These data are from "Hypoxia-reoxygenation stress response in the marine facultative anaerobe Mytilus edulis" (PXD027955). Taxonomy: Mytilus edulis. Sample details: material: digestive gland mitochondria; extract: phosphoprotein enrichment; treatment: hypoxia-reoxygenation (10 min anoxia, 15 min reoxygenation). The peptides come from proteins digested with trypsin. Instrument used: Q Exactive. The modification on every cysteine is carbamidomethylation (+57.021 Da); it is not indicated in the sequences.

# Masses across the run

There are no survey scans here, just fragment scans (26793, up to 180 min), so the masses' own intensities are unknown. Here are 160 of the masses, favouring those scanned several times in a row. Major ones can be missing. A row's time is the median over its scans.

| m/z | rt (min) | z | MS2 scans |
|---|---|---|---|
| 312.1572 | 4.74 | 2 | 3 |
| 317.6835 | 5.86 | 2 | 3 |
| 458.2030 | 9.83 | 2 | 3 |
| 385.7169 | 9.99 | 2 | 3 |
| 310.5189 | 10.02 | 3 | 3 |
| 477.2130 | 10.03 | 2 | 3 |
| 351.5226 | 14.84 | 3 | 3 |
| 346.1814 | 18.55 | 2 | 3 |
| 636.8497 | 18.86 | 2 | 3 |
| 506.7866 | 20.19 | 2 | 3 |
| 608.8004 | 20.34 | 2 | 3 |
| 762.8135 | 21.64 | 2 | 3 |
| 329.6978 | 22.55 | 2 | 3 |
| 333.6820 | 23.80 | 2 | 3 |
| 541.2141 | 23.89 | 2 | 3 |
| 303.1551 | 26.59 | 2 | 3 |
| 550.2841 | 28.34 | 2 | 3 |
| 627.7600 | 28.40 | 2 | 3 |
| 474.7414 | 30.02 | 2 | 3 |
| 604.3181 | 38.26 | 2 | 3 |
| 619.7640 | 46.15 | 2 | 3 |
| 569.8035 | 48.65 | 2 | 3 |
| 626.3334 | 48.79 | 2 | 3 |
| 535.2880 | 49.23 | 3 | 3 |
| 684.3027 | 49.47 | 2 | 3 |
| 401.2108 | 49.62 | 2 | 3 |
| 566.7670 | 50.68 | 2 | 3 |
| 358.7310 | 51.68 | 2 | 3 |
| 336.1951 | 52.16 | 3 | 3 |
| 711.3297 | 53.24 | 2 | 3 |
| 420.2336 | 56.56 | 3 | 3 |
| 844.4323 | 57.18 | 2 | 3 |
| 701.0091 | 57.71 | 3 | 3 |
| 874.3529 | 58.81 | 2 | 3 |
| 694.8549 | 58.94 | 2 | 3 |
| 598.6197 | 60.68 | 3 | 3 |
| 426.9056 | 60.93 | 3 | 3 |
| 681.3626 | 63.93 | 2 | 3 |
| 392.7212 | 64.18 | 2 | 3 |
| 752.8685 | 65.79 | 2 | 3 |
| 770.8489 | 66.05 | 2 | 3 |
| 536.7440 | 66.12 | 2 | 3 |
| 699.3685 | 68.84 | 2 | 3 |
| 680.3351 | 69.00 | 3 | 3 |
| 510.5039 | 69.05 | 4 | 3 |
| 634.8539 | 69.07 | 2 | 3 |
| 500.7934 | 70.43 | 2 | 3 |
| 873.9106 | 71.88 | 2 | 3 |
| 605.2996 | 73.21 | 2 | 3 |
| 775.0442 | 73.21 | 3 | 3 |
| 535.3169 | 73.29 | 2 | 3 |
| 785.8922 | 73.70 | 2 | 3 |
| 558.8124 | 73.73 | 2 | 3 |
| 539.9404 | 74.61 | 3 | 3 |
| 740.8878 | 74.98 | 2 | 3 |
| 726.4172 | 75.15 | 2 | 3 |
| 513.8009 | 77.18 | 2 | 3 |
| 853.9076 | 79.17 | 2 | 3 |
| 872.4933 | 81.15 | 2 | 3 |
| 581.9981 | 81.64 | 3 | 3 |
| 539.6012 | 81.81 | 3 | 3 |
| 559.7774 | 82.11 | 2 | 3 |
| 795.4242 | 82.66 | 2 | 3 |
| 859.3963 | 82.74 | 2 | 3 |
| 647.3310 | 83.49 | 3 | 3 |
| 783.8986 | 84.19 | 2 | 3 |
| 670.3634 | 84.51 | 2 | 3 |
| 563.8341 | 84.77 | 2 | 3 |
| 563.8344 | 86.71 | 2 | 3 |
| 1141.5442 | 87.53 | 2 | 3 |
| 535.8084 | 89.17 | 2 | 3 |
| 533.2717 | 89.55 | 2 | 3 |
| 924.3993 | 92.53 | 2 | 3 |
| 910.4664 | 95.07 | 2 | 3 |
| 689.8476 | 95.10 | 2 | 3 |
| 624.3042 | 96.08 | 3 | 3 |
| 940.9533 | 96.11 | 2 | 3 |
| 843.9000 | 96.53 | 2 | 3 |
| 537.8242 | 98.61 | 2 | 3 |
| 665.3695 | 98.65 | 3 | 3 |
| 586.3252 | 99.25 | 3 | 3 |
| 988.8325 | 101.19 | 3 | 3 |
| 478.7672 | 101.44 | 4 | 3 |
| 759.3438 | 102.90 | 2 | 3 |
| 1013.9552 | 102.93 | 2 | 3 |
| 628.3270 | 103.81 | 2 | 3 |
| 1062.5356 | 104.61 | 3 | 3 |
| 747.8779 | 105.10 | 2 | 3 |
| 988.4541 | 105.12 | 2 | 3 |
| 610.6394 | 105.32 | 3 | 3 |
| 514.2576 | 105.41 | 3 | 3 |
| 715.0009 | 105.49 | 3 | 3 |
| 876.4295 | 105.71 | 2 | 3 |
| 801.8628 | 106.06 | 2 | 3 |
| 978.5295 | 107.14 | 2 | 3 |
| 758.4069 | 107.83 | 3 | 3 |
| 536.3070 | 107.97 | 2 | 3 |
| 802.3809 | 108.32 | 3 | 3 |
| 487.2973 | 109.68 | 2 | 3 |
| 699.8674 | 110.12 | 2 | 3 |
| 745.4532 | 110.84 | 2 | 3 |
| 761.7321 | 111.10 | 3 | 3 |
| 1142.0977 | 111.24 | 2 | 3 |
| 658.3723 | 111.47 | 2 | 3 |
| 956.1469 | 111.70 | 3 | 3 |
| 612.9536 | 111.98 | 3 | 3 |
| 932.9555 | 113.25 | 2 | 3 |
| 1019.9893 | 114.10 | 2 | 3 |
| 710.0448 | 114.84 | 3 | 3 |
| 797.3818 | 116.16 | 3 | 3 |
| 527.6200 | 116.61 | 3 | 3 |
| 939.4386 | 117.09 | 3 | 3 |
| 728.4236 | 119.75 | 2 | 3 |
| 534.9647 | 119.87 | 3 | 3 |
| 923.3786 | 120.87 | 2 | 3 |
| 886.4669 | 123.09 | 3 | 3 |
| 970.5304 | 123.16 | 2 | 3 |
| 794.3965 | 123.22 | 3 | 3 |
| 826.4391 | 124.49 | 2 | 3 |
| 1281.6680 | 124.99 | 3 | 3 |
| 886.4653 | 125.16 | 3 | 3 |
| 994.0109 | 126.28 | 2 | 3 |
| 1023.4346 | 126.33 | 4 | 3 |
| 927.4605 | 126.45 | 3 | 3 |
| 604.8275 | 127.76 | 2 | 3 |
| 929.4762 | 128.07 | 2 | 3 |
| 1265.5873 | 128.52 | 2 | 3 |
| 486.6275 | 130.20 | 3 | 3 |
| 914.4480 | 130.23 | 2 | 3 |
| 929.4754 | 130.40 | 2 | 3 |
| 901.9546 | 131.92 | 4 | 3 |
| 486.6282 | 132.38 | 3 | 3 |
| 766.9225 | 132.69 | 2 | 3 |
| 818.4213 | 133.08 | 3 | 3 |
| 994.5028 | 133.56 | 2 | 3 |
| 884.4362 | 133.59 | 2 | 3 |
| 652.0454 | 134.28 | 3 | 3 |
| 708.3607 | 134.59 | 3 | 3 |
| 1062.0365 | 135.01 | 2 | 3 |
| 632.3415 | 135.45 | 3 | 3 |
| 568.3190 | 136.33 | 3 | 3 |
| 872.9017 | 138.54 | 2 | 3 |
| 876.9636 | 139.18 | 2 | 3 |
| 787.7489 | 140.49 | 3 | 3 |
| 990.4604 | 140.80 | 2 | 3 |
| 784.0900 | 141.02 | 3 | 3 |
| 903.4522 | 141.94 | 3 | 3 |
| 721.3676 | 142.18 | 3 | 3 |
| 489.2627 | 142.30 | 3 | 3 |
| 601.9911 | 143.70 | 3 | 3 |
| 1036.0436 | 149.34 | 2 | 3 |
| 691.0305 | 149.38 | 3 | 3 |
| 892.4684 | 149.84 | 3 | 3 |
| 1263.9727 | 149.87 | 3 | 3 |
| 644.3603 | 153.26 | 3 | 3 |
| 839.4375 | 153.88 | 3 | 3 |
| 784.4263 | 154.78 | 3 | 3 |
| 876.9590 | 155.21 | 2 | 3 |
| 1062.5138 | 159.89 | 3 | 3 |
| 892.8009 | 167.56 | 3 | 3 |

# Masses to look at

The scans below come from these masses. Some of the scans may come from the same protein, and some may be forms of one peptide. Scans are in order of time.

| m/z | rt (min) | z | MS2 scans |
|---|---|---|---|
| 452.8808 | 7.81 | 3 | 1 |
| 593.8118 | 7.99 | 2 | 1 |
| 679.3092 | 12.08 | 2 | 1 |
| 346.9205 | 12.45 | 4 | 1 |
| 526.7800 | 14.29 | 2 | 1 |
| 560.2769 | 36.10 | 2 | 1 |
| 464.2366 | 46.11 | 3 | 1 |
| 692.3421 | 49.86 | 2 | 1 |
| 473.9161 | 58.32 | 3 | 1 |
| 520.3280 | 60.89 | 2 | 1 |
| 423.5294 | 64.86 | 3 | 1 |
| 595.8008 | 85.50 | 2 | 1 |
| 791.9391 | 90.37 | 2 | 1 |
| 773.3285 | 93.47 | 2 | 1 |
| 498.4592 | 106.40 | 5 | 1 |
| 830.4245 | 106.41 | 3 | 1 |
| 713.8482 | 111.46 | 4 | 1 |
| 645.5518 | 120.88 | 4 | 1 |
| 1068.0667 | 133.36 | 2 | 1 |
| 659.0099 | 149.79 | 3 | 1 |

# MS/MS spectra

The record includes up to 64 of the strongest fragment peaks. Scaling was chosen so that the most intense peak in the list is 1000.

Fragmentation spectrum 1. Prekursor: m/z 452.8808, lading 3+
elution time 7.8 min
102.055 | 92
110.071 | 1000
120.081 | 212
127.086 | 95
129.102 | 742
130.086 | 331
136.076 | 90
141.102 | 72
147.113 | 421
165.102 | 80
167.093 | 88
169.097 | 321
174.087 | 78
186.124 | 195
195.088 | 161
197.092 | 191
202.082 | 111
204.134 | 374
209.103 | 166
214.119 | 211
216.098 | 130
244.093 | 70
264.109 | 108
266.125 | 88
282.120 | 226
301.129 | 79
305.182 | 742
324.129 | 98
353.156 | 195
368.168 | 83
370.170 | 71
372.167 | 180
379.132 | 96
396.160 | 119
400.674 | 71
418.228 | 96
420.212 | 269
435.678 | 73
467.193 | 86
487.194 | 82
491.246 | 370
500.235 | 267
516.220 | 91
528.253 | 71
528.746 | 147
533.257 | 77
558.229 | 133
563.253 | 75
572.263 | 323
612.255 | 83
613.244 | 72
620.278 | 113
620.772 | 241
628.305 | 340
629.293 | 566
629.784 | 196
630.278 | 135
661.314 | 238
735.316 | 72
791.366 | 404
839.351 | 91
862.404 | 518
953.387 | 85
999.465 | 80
Marked peaks:
y1 +K	147.113
y2 +G	204.134
y3 +T	305.182
y4 +D	420.212
y5 +A	491.246
y6 +H	628.305
y7 +Y	791.366
y8 +A	862.404
y9 +H	999.465
y9^2+	500.235
y10^2+ +G	528.746
y11^2+ +S	572.263
b2 +VN	214.119
y1-H2O	129.102
y1-NH3	130.086
y11-H2O^2+	563.253
y12-H2O^2+	620.278
y12-NH3^2+	620.772
b2-NH3	197.092
a2	186.124
internal-GH-CO	167.093
internal-NS-CO	174.087
internal-GH	195.088
internal-NS	202.082
internal-HA	209.103
internal-SGH-H2O	264.109
internal-GHA	266.125
internal-SGH	282.120
internal-YH	301.129
internal-HAD	324.129
internal-SGHA	353.156
internal-HAY	372.167
internal-NSGH	396.160
internal-YHAD	487.194
immonium H	110.071
immonium Y	136.076
Proposed peptide: VNSGHAYHADTGK
How sure: 99%
Protein: a variant or close relative of Heavy metal-binding protein HIP (P83425)

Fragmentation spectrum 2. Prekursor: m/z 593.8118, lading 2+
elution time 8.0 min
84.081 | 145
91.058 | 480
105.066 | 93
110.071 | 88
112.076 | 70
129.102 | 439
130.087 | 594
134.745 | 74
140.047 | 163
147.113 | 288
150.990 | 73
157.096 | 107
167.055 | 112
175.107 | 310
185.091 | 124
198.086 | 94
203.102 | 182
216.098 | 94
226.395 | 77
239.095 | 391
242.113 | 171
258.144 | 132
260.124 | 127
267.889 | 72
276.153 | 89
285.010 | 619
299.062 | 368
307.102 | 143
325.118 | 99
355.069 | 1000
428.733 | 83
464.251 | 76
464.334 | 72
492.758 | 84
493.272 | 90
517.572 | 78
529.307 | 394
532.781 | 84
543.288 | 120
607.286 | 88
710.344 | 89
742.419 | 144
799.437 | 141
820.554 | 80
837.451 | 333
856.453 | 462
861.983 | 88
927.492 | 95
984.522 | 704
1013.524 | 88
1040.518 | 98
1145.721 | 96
Marked peaks:
y1 +K	147.113
y2 +E	276.153
y6	742.419
y7 +G	799.437
y8 +G	856.453
y8^2+	428.733
y9 +A	927.492
y9^2+	464.251
y10 +G	984.522
y10^2+	492.758
y11^2+ +T	543.288
b2 +TT	203.102
b3 +G	260.124
b11	1040.518
y1-H2O	129.102
y1-NH3	130.087
y2-H2O	258.144
b2-H2O	185.091
b3-H2O	242.113
a2	175.107
immonium K-NH3	84.081
Proposed peptide: TTGAGGPNRVEK
How sure: 99%
Protein: T-complex protein 1 subunit delta (MEDL_32612, A0A8S3SBG8)

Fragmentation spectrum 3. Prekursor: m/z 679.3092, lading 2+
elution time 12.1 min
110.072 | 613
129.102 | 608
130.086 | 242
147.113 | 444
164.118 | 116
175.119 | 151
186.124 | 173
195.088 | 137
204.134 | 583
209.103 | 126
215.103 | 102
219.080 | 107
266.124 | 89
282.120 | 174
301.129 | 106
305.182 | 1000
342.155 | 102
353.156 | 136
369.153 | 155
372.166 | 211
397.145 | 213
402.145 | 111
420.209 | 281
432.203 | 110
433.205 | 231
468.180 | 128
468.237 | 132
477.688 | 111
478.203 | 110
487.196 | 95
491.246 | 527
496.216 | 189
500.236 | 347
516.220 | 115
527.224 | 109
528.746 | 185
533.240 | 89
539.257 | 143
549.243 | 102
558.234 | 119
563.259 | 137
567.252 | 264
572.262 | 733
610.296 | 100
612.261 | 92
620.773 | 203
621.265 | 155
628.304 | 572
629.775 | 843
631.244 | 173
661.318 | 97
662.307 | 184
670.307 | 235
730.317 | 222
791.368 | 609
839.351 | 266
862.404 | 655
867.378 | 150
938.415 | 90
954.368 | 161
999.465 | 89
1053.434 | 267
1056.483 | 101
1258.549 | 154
Against scan 1, this peptide measures about 0.98 Da heavier. The peaks in common include scan 1's y5, y6, y7, y8, y9, y9^2+, y10^2+ and y11^2+. Shifted by that mass: that scan's b2 to 215.103.
Marked peaks:
y1 +K	147.113
y2 +G	204.134
y3 +T	305.182
y4 +D	420.209
y5 +A	491.246
y6 +H	628.304
y7 +Y	791.368
y8 +A	862.404
y9 +H	999.465
y9^2+	500.236
y10 +G	1056.483
y10^2+	528.746
y11^2+ +S	572.262
y12 +N[+0.9840]	1258.549
y12^2+	629.775
b2 +VN[+0.9840]	215.103
b5 +SGH	496.216
b6 +A	567.252
b7 +Y	730.317
b8 +H	867.378
b9 +A	938.415
b10 +D	1053.434
b10^2+	527.224
y1-H2O	129.102
y1-NH3	130.086
y2-H2O	186.124
y6-H2O	610.296
y11-H2O^2+	563.259
y12-H2O^2+	620.773
y12-NH3^2+	621.265
b5-H2O	478.203
b6-H2O	549.243
a6	539.257
precursor-H2O^2+	670.307
internal-GH	195.088
internal-HA	209.103
internal-GHA	266.124
internal-SGH	282.120
internal-YH	301.129
internal-SGHA	353.156
internal-HAY	372.166
internal-N[+0.9840]SGH	397.145
internal-YHAD	487.196
immonium H	110.072
Proposed peptide: VN[+0.9840]SGHAYHADTGK
How sure: 99%
Protein: a variant or close relative of Heavy metal-binding protein HIP (P83425)

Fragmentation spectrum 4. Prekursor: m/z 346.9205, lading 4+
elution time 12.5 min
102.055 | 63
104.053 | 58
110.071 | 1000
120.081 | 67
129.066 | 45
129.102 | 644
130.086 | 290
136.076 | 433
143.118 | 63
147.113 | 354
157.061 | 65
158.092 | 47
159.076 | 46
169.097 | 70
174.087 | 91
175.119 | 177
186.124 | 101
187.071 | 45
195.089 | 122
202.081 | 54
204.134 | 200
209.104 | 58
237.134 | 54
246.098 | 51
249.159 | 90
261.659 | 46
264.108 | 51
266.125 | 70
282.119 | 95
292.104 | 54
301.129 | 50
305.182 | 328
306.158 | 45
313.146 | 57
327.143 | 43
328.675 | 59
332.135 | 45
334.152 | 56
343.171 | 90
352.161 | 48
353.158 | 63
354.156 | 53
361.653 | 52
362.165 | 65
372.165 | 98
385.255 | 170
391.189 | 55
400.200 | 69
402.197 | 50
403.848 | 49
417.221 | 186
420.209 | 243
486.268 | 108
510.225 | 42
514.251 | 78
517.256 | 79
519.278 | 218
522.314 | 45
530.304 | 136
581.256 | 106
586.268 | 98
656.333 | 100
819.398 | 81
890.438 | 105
Marked peaks:
y1 +K	147.113
y2 +G	204.134
y3 +T	305.182
y4 +D	420.209
y5 +V	519.278
y6 +H	656.333
y6^2+	328.675
y7 +Y	819.398
y8 +A	890.438
y9^2+ +H	514.251
y9^3+	343.171
y11^3+ +SG	391.189
y1-H2O	129.102
y1-NH3	130.086
y4-H2O	402.197
a2	186.124
internal-TG	159.076
internal-NS-CO	174.087
internal-GH	195.089
internal-NS	202.081
internal-HA	209.104
internal-HV	237.134
internal-SGH-H2O	264.108
internal-GHA	266.125
internal-SGH	282.119
internal-YH	301.129
internal-HVD	352.161
internal-SGHA	353.158
internal-HAY	372.165
internal-YHV	400.200
immonium H	110.071
immonium Y	136.076
Proposed peptide: VNSGHAYHVDTGK
How sure: 99%
Protein: a variant or close relative of Heavy metal-binding protein HIP (P83425)

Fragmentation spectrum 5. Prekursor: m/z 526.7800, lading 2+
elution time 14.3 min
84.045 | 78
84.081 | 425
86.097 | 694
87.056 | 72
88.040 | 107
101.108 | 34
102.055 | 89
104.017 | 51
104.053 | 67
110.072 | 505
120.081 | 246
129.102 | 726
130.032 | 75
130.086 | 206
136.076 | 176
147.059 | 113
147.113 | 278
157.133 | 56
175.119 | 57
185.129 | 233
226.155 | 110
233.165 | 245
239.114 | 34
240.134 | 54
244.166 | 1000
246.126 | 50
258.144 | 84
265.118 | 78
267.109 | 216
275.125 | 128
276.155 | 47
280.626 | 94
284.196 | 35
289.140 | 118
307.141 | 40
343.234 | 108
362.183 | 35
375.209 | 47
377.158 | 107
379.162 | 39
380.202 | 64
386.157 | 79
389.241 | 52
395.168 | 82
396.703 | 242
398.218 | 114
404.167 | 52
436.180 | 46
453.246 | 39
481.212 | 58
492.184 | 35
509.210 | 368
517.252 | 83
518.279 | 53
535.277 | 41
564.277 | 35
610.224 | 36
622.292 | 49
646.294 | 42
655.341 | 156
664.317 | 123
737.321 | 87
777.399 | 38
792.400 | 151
Marked peaks:
y1 +K	147.113
y2 +E	276.155
y3 +I	389.241
y4 +E	518.279
y5 +H	655.341
y6 +H	792.400
y6^2+	396.703
y7^2+ +I	453.246
b3 +FIH	398.218
b4 +H	535.277
b5 +E	664.317
b6 +I	777.399
y1-H2O	129.102
y1-NH3	130.086
y2-H2O	258.144
a2	233.165
internal-HHE-H2O	386.157
internal-HHE	404.167
internal-IHHE	517.252
immonium E-H2O	84.045
immonium K-NH3	84.081
immonium L/I	86.097
immonium K	101.108
immonium E	102.055
immonium H	110.072
immonium F	120.081
Proposed peptide: FIHHEIEK
How sure: 99%
Protein: Heavy metal-binding protein HIP (P83425)

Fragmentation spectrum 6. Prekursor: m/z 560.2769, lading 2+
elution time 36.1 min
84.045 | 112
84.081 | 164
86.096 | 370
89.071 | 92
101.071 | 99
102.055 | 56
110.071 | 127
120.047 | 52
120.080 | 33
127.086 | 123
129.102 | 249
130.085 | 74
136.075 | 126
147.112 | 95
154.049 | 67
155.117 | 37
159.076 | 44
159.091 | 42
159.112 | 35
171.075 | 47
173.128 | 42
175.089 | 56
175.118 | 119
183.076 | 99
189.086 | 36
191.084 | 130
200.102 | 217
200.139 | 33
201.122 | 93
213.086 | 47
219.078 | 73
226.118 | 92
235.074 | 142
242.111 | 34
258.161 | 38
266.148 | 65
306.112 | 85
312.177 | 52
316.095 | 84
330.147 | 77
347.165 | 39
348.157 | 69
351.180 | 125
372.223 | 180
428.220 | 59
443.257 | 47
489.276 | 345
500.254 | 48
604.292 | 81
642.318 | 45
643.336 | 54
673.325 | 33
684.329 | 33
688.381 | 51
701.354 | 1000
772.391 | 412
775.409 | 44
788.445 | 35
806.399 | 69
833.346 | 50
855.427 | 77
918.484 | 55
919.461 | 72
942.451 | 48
Marked peaks:
y1 +R	175.118
y5	489.276
y7 +PD	701.354
y7^2+	351.180
y8 +A	772.391
b2 +LS	201.122
b3 +M[+15.9949]	348.157
y7-NH3	684.329
y9-CH4SO	855.427
b3-H2O	330.147
a2	173.128
internal-SM[+15.9949]A	306.112
immonium L/I	86.096
Proposed peptide: LSM[+15.9949]APDGGISR
How sure: 99%
Protein: Allantoate amidinohydrolase (MEDL_66158, A0A8S3VM00)

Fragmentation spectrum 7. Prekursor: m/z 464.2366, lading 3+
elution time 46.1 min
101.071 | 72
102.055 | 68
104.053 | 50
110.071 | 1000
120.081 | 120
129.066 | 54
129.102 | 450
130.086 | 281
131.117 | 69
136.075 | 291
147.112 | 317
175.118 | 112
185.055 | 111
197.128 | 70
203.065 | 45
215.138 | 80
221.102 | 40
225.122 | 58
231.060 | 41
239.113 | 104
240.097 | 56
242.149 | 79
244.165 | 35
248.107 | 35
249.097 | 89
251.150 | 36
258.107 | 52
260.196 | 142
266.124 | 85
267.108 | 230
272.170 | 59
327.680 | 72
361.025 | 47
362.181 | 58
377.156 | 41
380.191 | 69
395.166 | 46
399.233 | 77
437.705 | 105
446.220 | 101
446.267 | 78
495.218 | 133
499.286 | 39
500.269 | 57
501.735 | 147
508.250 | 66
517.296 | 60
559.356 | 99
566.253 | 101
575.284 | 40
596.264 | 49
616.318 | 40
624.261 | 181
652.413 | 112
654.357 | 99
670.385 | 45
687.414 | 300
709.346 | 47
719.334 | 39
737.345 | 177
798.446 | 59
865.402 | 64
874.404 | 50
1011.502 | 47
Marked peaks:
y1 +K	147.112
y2 +I	260.196
y4 +QE	517.296
y5 +H	654.357
y5^2+	327.680
y8 +DEL	1011.502
b2 +HE	267.108
b3 +I	380.191
b4 +D	495.218
b5 +E	624.261
b6 +L	737.345
b7 +H	874.404
b7^2+	437.705
b8^2+ +Q	501.735
b9^2+ +E	566.253
y1-H2O	129.102
y1-NH3	130.086
y4-H2O	499.286
y4-NH3	500.269
b2-H2O	249.097
b3-H2O	362.181
b6-H2O	719.334
a2	239.113
a5	596.264
a6	709.346
internal-QE-H2O	240.097
internal-LH	251.150
internal-QE	258.107
internal-HQ	266.124
internal-HQE-H2O	377.156
internal-HQE	395.166
internal-ELHQ	508.250
immonium Q	101.071
immonium E	102.055
immonium H	110.071
Proposed peptide: HEIDELHQEIK
How sure: 99%
Protein: a variant or close relative of Heavy metal-binding protein HIP (P83425)

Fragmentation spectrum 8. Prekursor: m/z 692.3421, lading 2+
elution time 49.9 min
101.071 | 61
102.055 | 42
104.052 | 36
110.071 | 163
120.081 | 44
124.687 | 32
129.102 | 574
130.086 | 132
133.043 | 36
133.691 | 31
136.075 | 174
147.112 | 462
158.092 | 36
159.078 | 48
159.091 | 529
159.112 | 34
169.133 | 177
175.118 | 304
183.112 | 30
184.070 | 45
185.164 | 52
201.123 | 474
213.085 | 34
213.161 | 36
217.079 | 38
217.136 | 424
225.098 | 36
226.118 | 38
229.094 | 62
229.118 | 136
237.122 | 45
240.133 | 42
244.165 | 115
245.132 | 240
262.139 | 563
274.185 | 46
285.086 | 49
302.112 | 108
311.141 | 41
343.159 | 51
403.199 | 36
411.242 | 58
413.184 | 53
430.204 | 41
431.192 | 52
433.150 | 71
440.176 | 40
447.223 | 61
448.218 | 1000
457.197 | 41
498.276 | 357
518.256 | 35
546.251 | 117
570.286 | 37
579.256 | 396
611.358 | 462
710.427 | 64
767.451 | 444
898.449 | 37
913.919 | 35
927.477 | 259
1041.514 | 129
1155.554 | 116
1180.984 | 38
Marked peaks:
y1 +R	175.118
y2 +V	274.185
y3 +H	411.242
y4 +S	498.276
y5 +I	611.358
y6 +V	710.427
y7 +G	767.451
y8 +C	927.477
y9 +N	1041.514
y10 +N	1155.554
b2 +DL	229.118
b3 +N	343.159
b4 +N	457.197
y1-NH3	158.092
b4-NH3	440.176
a2	201.123
immonium H	110.071
immonium C(cam)	133.043
Proposed peptide: DLNNCGVISHVR
How sure: 99%
Protein: Allantoate amidinohydrolase (MEDL_66158, A0A8S3VM00)

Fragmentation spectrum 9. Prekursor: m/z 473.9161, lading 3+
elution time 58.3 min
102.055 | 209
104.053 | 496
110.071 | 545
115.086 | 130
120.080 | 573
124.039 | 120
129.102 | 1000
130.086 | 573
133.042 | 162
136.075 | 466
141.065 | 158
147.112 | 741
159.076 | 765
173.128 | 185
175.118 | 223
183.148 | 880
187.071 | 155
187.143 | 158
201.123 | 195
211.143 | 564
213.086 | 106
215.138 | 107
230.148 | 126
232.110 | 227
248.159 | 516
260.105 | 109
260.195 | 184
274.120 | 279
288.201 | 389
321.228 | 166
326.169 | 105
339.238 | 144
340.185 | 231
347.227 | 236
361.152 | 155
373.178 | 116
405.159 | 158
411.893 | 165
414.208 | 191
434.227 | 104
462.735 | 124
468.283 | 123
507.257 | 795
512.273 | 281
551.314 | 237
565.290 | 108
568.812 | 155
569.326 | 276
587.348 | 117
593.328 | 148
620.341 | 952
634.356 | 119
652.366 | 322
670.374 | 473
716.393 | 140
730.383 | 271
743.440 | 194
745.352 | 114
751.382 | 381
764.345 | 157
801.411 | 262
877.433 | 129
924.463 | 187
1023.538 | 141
Marked peaks:
y1 +K	147.112
y2 +L	260.195
y5 +DAF	593.328
y6 +H	730.383
y7^2+ +H	434.227
y8 +G	924.463
y8^2+	462.735
y9 +V	1023.538
y9^2+	512.273
y10^2+ +I	568.812
y11^3+ +P	411.893
b2 +DA	187.071
b8^2+	414.208
y1-H2O	129.102
y1-NH3	130.086
a2	159.076
immonium H	110.071
immonium F	120.080
Proposed peptide: DAPIVGHHDAFLK
How sure: 99%
Protein: Heavy metal-binding protein HIP (P83425)

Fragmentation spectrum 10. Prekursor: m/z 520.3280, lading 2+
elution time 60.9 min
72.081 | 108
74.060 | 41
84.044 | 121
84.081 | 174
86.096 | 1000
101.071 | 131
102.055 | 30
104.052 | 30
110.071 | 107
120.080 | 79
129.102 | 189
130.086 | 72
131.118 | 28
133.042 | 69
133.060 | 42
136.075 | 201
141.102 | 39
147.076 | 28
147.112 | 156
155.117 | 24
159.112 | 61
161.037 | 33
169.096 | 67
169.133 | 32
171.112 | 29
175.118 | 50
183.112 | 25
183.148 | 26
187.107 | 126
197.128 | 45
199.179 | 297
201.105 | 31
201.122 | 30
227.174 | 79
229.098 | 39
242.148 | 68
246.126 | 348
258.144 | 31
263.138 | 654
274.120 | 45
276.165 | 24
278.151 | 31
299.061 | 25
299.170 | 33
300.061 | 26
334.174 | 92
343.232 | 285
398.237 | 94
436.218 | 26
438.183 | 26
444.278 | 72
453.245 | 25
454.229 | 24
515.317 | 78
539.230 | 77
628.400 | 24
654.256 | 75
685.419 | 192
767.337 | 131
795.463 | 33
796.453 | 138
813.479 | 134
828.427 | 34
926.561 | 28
Marked peaks:
y1 +K	147.112
y3 +PV	343.232
y4 +T	444.278
y5 +A	515.317
y6 +I	628.400
y7 +G	685.419
y8 +Q	813.479
y9 +L	926.561
b2 +IL	227.174
y1-H2O	129.102
y1-NH3	130.086
y8-H2O	795.463
y8-NH3	796.453
y8-H2O^2+	398.237
a2	199.179
internal-PV-CO	169.133
internal-GI	171.112
internal-PV	197.128
internal-LQ	242.148
internal-LQG	299.170
immonium V	72.081
immonium T	74.060
immonium Q-NH3	84.044
immonium K-NH3	84.081
immonium L/I	86.096
immonium Q	101.071
Proposed peptide: ILQGIATPVK
How sure: 99%
Protein: T-complex protein 1 subunit delta (MEDL_32612, A0A8S3SBG8)

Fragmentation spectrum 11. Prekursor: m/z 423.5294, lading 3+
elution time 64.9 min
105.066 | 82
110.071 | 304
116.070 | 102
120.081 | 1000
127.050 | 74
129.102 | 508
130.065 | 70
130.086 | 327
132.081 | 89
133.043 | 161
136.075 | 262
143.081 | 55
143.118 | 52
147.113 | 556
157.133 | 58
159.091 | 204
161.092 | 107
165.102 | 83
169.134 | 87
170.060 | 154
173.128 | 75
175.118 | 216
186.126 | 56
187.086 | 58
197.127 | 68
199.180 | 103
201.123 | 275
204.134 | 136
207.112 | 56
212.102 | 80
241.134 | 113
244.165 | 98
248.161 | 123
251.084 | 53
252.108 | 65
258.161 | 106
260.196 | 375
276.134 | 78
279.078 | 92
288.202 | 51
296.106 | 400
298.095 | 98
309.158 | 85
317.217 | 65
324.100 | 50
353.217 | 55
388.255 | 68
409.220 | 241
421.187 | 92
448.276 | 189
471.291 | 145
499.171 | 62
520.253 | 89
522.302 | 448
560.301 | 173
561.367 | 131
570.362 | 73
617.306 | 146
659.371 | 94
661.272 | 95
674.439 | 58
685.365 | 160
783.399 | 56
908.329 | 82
Marked peaks:
y1 +K	147.113
y2 +I	260.196
y4 +FD	522.302
y6 +NF	783.399
y1-H2O	129.102
y1-NH3	130.086
a2	161.092
internal-SCHN	499.171
immonium H	110.071
immonium F	120.081
immonium C(cam)	133.043
Proposed peptide: TSCHNFFDIK
How sure: 90%
Protein: Allantoate amidinohydrolase (MEDL_66158, A0A8S3VM00)

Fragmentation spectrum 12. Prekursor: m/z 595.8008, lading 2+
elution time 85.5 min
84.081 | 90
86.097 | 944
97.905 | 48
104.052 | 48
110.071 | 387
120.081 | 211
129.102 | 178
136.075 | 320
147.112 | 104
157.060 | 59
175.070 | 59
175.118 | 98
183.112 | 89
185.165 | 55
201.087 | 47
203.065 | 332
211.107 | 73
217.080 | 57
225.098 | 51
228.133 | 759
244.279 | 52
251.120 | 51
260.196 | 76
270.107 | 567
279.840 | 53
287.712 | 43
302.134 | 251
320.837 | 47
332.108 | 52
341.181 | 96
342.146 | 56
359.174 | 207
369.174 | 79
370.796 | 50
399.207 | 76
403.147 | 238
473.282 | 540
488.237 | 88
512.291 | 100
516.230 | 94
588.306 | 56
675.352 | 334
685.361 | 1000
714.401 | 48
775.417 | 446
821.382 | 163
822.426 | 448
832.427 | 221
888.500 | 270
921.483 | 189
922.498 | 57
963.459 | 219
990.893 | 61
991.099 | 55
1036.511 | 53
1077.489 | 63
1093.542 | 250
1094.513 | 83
Marked peaks:
y1 +R	175.118
y5	473.282
y6 +D	588.306
y7 +P	685.361
y8 +F	832.427
b2 +LN	228.133
b3 +M	359.174
b2-NH3	211.107
b3-NH3	342.146
internal-PDG	270.107
immonium L/I	86.097
immonium M	104.052
immonium F	120.081
Proposed peptide: LNMFPDGGIAR
How sure: 99%
Protein: Allantoate amidinohydrolase (MEDL_66158, A0A8S3VM00)

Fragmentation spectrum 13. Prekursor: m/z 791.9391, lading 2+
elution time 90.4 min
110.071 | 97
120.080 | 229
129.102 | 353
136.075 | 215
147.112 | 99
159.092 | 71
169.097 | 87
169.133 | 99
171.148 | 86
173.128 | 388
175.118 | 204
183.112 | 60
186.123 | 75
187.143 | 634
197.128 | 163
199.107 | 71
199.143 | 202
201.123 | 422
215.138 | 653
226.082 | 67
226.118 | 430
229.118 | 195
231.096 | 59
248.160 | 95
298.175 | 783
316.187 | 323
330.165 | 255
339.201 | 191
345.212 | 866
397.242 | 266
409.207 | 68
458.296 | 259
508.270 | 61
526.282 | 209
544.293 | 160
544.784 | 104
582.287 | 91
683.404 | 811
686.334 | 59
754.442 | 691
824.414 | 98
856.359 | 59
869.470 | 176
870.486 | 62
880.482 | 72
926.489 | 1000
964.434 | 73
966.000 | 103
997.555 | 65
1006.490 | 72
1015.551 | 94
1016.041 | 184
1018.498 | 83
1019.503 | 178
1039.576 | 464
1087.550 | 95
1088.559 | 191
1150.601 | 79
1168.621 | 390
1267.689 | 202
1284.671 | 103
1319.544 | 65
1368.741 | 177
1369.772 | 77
Marked peaks:
y1 +K	147.112
y2 +T	248.160
y3 +P	345.212
y4 +L	458.296
y6 +PQ	683.404
y7 +A	754.442
y8 +D	869.470
y9 +G	926.489
y10 +I	1039.576
y11 +E	1168.621
y12 +V	1267.689
y13 +T	1368.741
b2 +TL	215.138
b3 +T	316.187
b5 +VE	544.293
y1-H2O	129.102
y11-H2O	1150.601
b2-H2O	197.128
b3-H2O	298.175
b4-H2O	397.242
b5-H2O	526.282
a2	187.143
internal-AP	169.097
internal-TV-CO	173.128
internal-TV-H2O	183.112
internal-PT	199.107
internal-TV	201.123
internal-PQ	226.118
internal-VE	229.118
internal-TVE	330.165
internal-PQL	339.201
Proposed peptide: TLTVEIGDAPQLPTK
How sure: 99%
Protein: RASA1 (MEDL_58062, A0A8S3UQZ3)

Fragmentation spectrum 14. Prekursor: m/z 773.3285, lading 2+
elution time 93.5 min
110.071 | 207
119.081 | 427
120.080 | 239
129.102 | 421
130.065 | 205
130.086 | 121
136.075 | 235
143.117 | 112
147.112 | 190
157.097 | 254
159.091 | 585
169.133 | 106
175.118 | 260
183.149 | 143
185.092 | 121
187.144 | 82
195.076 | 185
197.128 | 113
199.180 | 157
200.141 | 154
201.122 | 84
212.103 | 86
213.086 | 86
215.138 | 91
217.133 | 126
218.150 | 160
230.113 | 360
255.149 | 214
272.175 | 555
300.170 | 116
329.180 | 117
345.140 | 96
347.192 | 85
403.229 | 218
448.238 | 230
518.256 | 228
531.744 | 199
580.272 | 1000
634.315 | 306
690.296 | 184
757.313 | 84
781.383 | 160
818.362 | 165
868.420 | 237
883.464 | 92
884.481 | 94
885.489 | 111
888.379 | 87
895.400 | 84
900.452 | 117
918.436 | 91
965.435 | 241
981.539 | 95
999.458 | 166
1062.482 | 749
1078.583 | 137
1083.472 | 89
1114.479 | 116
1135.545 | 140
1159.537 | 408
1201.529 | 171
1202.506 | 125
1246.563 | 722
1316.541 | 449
Marked peaks:
y1 +K	147.112
y2 +A	218.150
y3 +E	347.192
y4 +T	448.238
y5 +W	634.315
y6 +F	781.383
y7 +S	868.420
y8 +M	999.458
y9 +D	1114.479
y11 +DS	1316.541
b2 +TQ	230.113
b3 +D	345.140
y1-H2O	129.102
y1-NH3	130.086
y2-NH3	201.122
y3-H2O	329.180
b2-H2O	212.103
b2-NH3	213.086
immonium F	120.080
immonium W	159.091
Proposed peptide: TQDSDMSFWTEAK
How sure: 99%
Protein: Sema domain-containing protein (MEDL_48311, A0A8S3TZ98)
Likely interfering peptide: WISPPFQGDDVER/2 at m/z 773.37, with y1 175.118, b2 300.170, y3 403.229, y4 518.256, y7 818.362, y8 965.435, y9 1062.482, y10 1159.537, y11 1246.563

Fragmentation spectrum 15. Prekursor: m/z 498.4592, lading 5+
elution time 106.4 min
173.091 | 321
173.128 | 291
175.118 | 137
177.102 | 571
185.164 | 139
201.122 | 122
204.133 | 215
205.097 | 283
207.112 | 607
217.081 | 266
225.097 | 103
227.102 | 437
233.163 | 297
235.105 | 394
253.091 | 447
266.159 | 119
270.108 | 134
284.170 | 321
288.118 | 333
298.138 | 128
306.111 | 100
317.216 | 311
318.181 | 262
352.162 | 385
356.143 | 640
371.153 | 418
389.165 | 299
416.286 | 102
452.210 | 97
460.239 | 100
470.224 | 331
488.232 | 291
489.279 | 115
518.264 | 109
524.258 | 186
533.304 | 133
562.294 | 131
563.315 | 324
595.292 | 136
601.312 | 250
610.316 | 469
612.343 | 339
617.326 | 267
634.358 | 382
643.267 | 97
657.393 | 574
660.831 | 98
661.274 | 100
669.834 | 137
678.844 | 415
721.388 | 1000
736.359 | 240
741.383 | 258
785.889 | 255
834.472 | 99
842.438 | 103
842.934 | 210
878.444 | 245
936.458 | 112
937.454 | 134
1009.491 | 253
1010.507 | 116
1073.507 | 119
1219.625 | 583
Marked peaks:
y2 +HK	284.170
y5 +TVQ	612.343
y6 +E	741.383
y7 +H	878.444
y8 +M	1009.491
y10 +PL	1219.625
y10^2+	610.316
y11^2+ +H	678.844
y12^2+ +D	736.359
y13^2+ +V	785.889
y13^3+	524.258
y14^2+ +I	842.438
b2 +TA	173.091
b3 +D	288.118
b4 +T	389.165
b5 +V	488.232
b6 +L	601.312
y2-H2O	266.159
y11-H2O^2+	669.834
b3-H2O	270.108
b4-H2O	371.153
b5-H2O	470.224
a5	460.239
internal-LGF	318.181
internal-VDH	352.162
Proposed peptide: TADTVLGFIVDHPLMHETVQHK
How sure: 99%
Protein: Sema domain-containing protein (MEDL_48311, A0A8S3TZ98)
Likely interfering peptide: SFAPEEISAM[+15.9949]VLGK/3 at m/z 498.92, with y2 204.133, b2 235.105, y3 317.216, y4 416.286, y6 634.358, y7 721.388, y8 834.472

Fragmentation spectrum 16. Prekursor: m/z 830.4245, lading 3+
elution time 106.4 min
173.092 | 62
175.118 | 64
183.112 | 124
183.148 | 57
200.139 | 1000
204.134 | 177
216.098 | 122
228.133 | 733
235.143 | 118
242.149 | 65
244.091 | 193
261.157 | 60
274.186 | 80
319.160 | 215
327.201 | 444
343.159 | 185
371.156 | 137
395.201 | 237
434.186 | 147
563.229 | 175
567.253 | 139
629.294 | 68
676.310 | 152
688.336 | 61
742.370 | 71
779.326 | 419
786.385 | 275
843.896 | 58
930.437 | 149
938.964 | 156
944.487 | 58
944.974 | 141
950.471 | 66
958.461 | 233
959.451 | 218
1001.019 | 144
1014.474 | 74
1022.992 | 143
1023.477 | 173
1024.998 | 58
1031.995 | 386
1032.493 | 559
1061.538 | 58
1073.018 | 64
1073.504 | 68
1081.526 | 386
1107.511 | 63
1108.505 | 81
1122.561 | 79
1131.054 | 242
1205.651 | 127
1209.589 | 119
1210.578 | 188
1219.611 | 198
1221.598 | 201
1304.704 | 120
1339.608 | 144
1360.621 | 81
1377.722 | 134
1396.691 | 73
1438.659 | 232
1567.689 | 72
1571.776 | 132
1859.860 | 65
Marked peaks:
y9	1122.561
y10 +P	1219.611
y16^2+	944.487
y17^2+ +L	1001.019
b2 +TA	173.092
b17^2+	938.964
y3-NH3	395.201
b4-H2O	371.156
Proposed peptide: TADTVLGFIVDHPLMHETVQHK picked at isotope +1
How sure: 70%
Protein: Sema domain-containing protein (MEDL_48311, A0A8S3TZ98), if the peptide is right

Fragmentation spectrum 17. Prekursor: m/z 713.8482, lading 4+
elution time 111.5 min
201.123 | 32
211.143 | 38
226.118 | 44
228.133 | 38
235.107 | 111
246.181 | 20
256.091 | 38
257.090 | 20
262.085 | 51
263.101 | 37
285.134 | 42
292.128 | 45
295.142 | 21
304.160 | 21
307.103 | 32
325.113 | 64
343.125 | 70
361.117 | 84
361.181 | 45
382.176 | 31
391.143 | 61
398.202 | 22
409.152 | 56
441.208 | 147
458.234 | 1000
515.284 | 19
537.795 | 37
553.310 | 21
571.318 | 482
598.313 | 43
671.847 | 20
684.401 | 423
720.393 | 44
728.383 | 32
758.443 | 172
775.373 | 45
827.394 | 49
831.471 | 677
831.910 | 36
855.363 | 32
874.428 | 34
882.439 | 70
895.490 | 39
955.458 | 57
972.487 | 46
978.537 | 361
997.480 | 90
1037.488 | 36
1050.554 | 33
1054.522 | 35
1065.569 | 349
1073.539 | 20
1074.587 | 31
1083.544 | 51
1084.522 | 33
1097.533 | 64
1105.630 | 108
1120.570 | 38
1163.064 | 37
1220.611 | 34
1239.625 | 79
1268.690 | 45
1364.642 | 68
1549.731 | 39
Marked peaks:
y7	758.443
y8 +H	895.490
y10 +PL	1105.630
y10^2+	553.310
y11 +Y	1268.690
b2 +YQ	292.128
Proposed peptide: YQDFEAGETLDKWYPLHPSNSIIK picked at isotope +1
How sure: 55%
Runners-up: YQ[+0.9840]DFEAGETLDKWYPLHPSNSIIK (5%)
Either deamidation, or the instrument picked a heavier isotope.
Protein: RASA1 (MEDL_58062, A0A8S3UQZ3), if the peptide is right

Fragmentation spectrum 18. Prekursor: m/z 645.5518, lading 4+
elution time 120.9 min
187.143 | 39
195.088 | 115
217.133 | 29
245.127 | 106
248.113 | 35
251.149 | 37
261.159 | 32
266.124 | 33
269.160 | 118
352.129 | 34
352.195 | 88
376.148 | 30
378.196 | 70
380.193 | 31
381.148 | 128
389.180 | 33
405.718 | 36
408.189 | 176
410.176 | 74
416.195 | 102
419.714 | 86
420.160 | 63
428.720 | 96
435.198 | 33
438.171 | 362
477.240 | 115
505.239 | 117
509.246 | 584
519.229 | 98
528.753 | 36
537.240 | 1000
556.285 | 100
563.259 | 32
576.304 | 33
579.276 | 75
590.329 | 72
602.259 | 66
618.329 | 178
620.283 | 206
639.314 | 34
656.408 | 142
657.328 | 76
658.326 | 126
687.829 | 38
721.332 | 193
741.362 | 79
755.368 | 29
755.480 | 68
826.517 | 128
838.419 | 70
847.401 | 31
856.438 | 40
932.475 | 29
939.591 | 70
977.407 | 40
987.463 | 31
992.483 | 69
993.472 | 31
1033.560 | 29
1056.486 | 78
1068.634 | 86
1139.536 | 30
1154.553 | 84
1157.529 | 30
Marked peaks:
y2 +LH	269.160
y3 +M[+15.9949]	416.195
y4 +F	563.259
y5 +G	620.283
y6 +T	721.332
y9 +STF	1056.486
y20^2+	1157.529
b2 +HG	195.088
b3 +A	266.124
b4 +D	381.148
b5 +G	438.171
b6 +V	537.240
b11	1154.553
y2-H2O	251.149
y3-CH4SO	352.195
y5-CH4SO	556.285
y6-CH4SO	657.328
y9-CH4SO	992.483
b3-H2O	248.113
b5-H2O	420.160
b6-H2O	519.229
b13-H2O^2+	687.829
b16-H2O^2+	847.401
a5	410.176
a6	509.246
internal-PF-CO	217.133
internal-PF	245.127
internal-GFM[+15.9949]	352.129
internal-PFY	408.189
internal-PPFY	505.239
internal-PPFYI	618.329
Proposed peptide: HGADGVPPFYIHTMSTFTGFM[+15.9949]LH
How sure: 99%
Protein: Heavy metal-binding protein HIP (P83425)

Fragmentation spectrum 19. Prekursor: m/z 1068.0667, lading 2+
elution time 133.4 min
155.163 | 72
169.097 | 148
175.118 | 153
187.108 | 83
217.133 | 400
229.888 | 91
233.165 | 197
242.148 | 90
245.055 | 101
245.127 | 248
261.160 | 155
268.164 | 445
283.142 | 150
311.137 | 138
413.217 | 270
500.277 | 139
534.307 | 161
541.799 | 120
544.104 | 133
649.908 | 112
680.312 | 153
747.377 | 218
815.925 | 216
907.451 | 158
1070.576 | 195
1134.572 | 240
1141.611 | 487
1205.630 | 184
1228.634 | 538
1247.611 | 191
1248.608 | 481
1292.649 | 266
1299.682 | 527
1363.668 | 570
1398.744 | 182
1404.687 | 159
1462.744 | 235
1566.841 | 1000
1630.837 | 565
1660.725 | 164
Marked peaks:
y1 +R	175.118
y4 +VLM[+15.9949]	534.307
y7 +CNV	907.451
y9 +NI	1134.572
y10 +A	1205.630
y11 +S	1292.649
y12 +A	1363.668
y13 +V	1462.744
y15 +PA	1630.837
y15^2+	815.925
b2 +FI	261.160
y9-CH4SO	1070.576
y10-CH4SO	1141.611
y12-CH4SO	1299.682
y13-CH4SO	1398.744
y15-CH4SO	1566.841
a2	233.165
internal-AVA	242.148
internal-PAV	268.164
internal-PFPA	413.217
Proposed peptide: FIPFPAVASANICNVVLM[+15.9949]R
How sure: 90%
Protein: SFXN5 (MEDL_6910, A0A8S3Q6Y0)

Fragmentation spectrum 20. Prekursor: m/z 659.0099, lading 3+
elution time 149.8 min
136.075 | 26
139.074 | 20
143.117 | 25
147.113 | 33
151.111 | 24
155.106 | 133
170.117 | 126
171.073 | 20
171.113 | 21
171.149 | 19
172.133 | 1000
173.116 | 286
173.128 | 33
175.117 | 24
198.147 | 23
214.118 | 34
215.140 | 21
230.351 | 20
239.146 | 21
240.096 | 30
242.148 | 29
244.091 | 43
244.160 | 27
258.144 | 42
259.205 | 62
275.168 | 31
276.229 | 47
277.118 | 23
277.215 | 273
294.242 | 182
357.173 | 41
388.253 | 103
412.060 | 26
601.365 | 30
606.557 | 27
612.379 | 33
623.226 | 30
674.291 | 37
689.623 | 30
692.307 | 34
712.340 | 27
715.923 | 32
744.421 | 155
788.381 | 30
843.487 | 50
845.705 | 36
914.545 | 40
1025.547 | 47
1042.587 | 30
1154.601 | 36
Marked peaks:
y1 +K	147.113
y2 +Q	275.168
y3 +L	388.253
y6 +DQI	744.421
y7 +V	843.487
y9 +QA	1042.587
b2 +VN	214.118
y2-NH3	258.144
y5-NH3	612.379
y9-NH3	1025.547
y10-NH3	1154.601
Proposed peptide: VNSFDQLEQAVDQILQK
How sure: 99%
Protein: COL6A (MEDL_21149, A0A8S3RFS8)

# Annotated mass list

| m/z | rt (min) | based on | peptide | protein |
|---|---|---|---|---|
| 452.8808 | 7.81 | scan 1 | VNSGHAYHADTGK | a variant or close relative of Heavy metal-binding protein HIP (P83425) |
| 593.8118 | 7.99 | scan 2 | TTGAGGPNRVEK | T-complex protein 1 subunit delta (A0A8S3SBG8) |
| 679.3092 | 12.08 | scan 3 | VN[+0.9840]SGHAYHADTGK | a variant or close relative of Heavy metal-binding protein HIP (P83425) |
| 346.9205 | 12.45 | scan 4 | VNSGHAYHVDTGK | a variant or close relative of Heavy metal-binding protein HIP (P83425) |
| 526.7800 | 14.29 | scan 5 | FIHHEIEK | Heavy metal-binding protein HIP (P83425) |
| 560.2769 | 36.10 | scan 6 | LSM[+15.9949]APDGGISR | Allantoate amidinohydrolase (A0A8S3VM00) |
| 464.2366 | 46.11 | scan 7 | HEIDELHQEIK | a variant or close relative of Heavy metal-binding protein HIP (P83425) |
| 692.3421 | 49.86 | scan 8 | DLNNCGVISHVR | Allantoate amidinohydrolase (A0A8S3VM00) |
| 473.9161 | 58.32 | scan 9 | DAPIVGHHDAFLK | Heavy metal-binding protein HIP (P83425) |
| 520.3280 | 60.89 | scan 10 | ILQGIATPVK | T-complex protein 1 subunit delta (A0A8S3SBG8) |
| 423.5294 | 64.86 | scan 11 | TSCHNFFDIK | Allantoate amidinohydrolase (A0A8S3VM00) |
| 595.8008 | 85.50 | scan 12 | LNMFPDGGIAR | Allantoate amidinohydrolase (A0A8S3VM00) |
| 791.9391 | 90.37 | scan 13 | TLTVEIGDAPQLPTK | RASA1 (A0A8S3UQZ3) |
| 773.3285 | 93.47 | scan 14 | TQDSDMSFWTEAK | Sema domain-containing protein (A0A8S3TZ98) |
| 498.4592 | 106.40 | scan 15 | TADTVLGFIVDHPLMHETVQHK | Sema domain-containing protein (A0A8S3TZ98) |
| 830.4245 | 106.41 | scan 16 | TADTVLGFIVDHPLMHETVQHK picked at isotope +1 (uncertain) | Sema domain-containing protein (A0A8S3TZ98), if the peptide is right |
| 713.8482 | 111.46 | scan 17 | YQDFEAGETLDKWYPLHPSNSIIK picked at isotope +1 (uncertain) | RASA1 (A0A8S3UQZ3), if the peptide is right |
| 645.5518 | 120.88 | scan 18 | HGADGVPPFYIHTMSTFTGFM[+15.9949]LH | Heavy metal-binding protein HIP (P83425) |
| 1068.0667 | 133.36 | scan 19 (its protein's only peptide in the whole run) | FIPFPAVASANICNVVLM[+15.9949]R | SFXN5 (A0A8S3Q6Y0) (rests on one peptide) |
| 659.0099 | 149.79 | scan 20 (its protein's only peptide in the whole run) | VNSFDQLEQAVDQILQK | COL6A (A0A8S3RFS8) (rests on one peptide) |

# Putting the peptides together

- Scans 1, 3, 4, 5, 7, 9 and 18: 6 peptides of Heavy metal-binding protein HIP (P83425) or of its close relatives.
- Scans 2 and 10: 2 peptides of T-complex protein 1 subunit delta (MEDL_32612, A0A8S3SBG8). These scans cover residues 139-148 and 225-236 of its 477 residues.
- Scans 6, 8, 11 and 12: 4 peptides of Allantoate amidinohydrolase (MEDL_66158, A0A8S3VM00). These scans cover residues 163-172, 182-192 and 351-373 of its 388 residues.
- Scans 14 and 15: 2 peptides of Sema domain-containing protein (MEDL_48311, A0A8S3TZ98). These scans cover residues 356-368 and 387-408 of its 740 residues. Scan 16 may belong here too.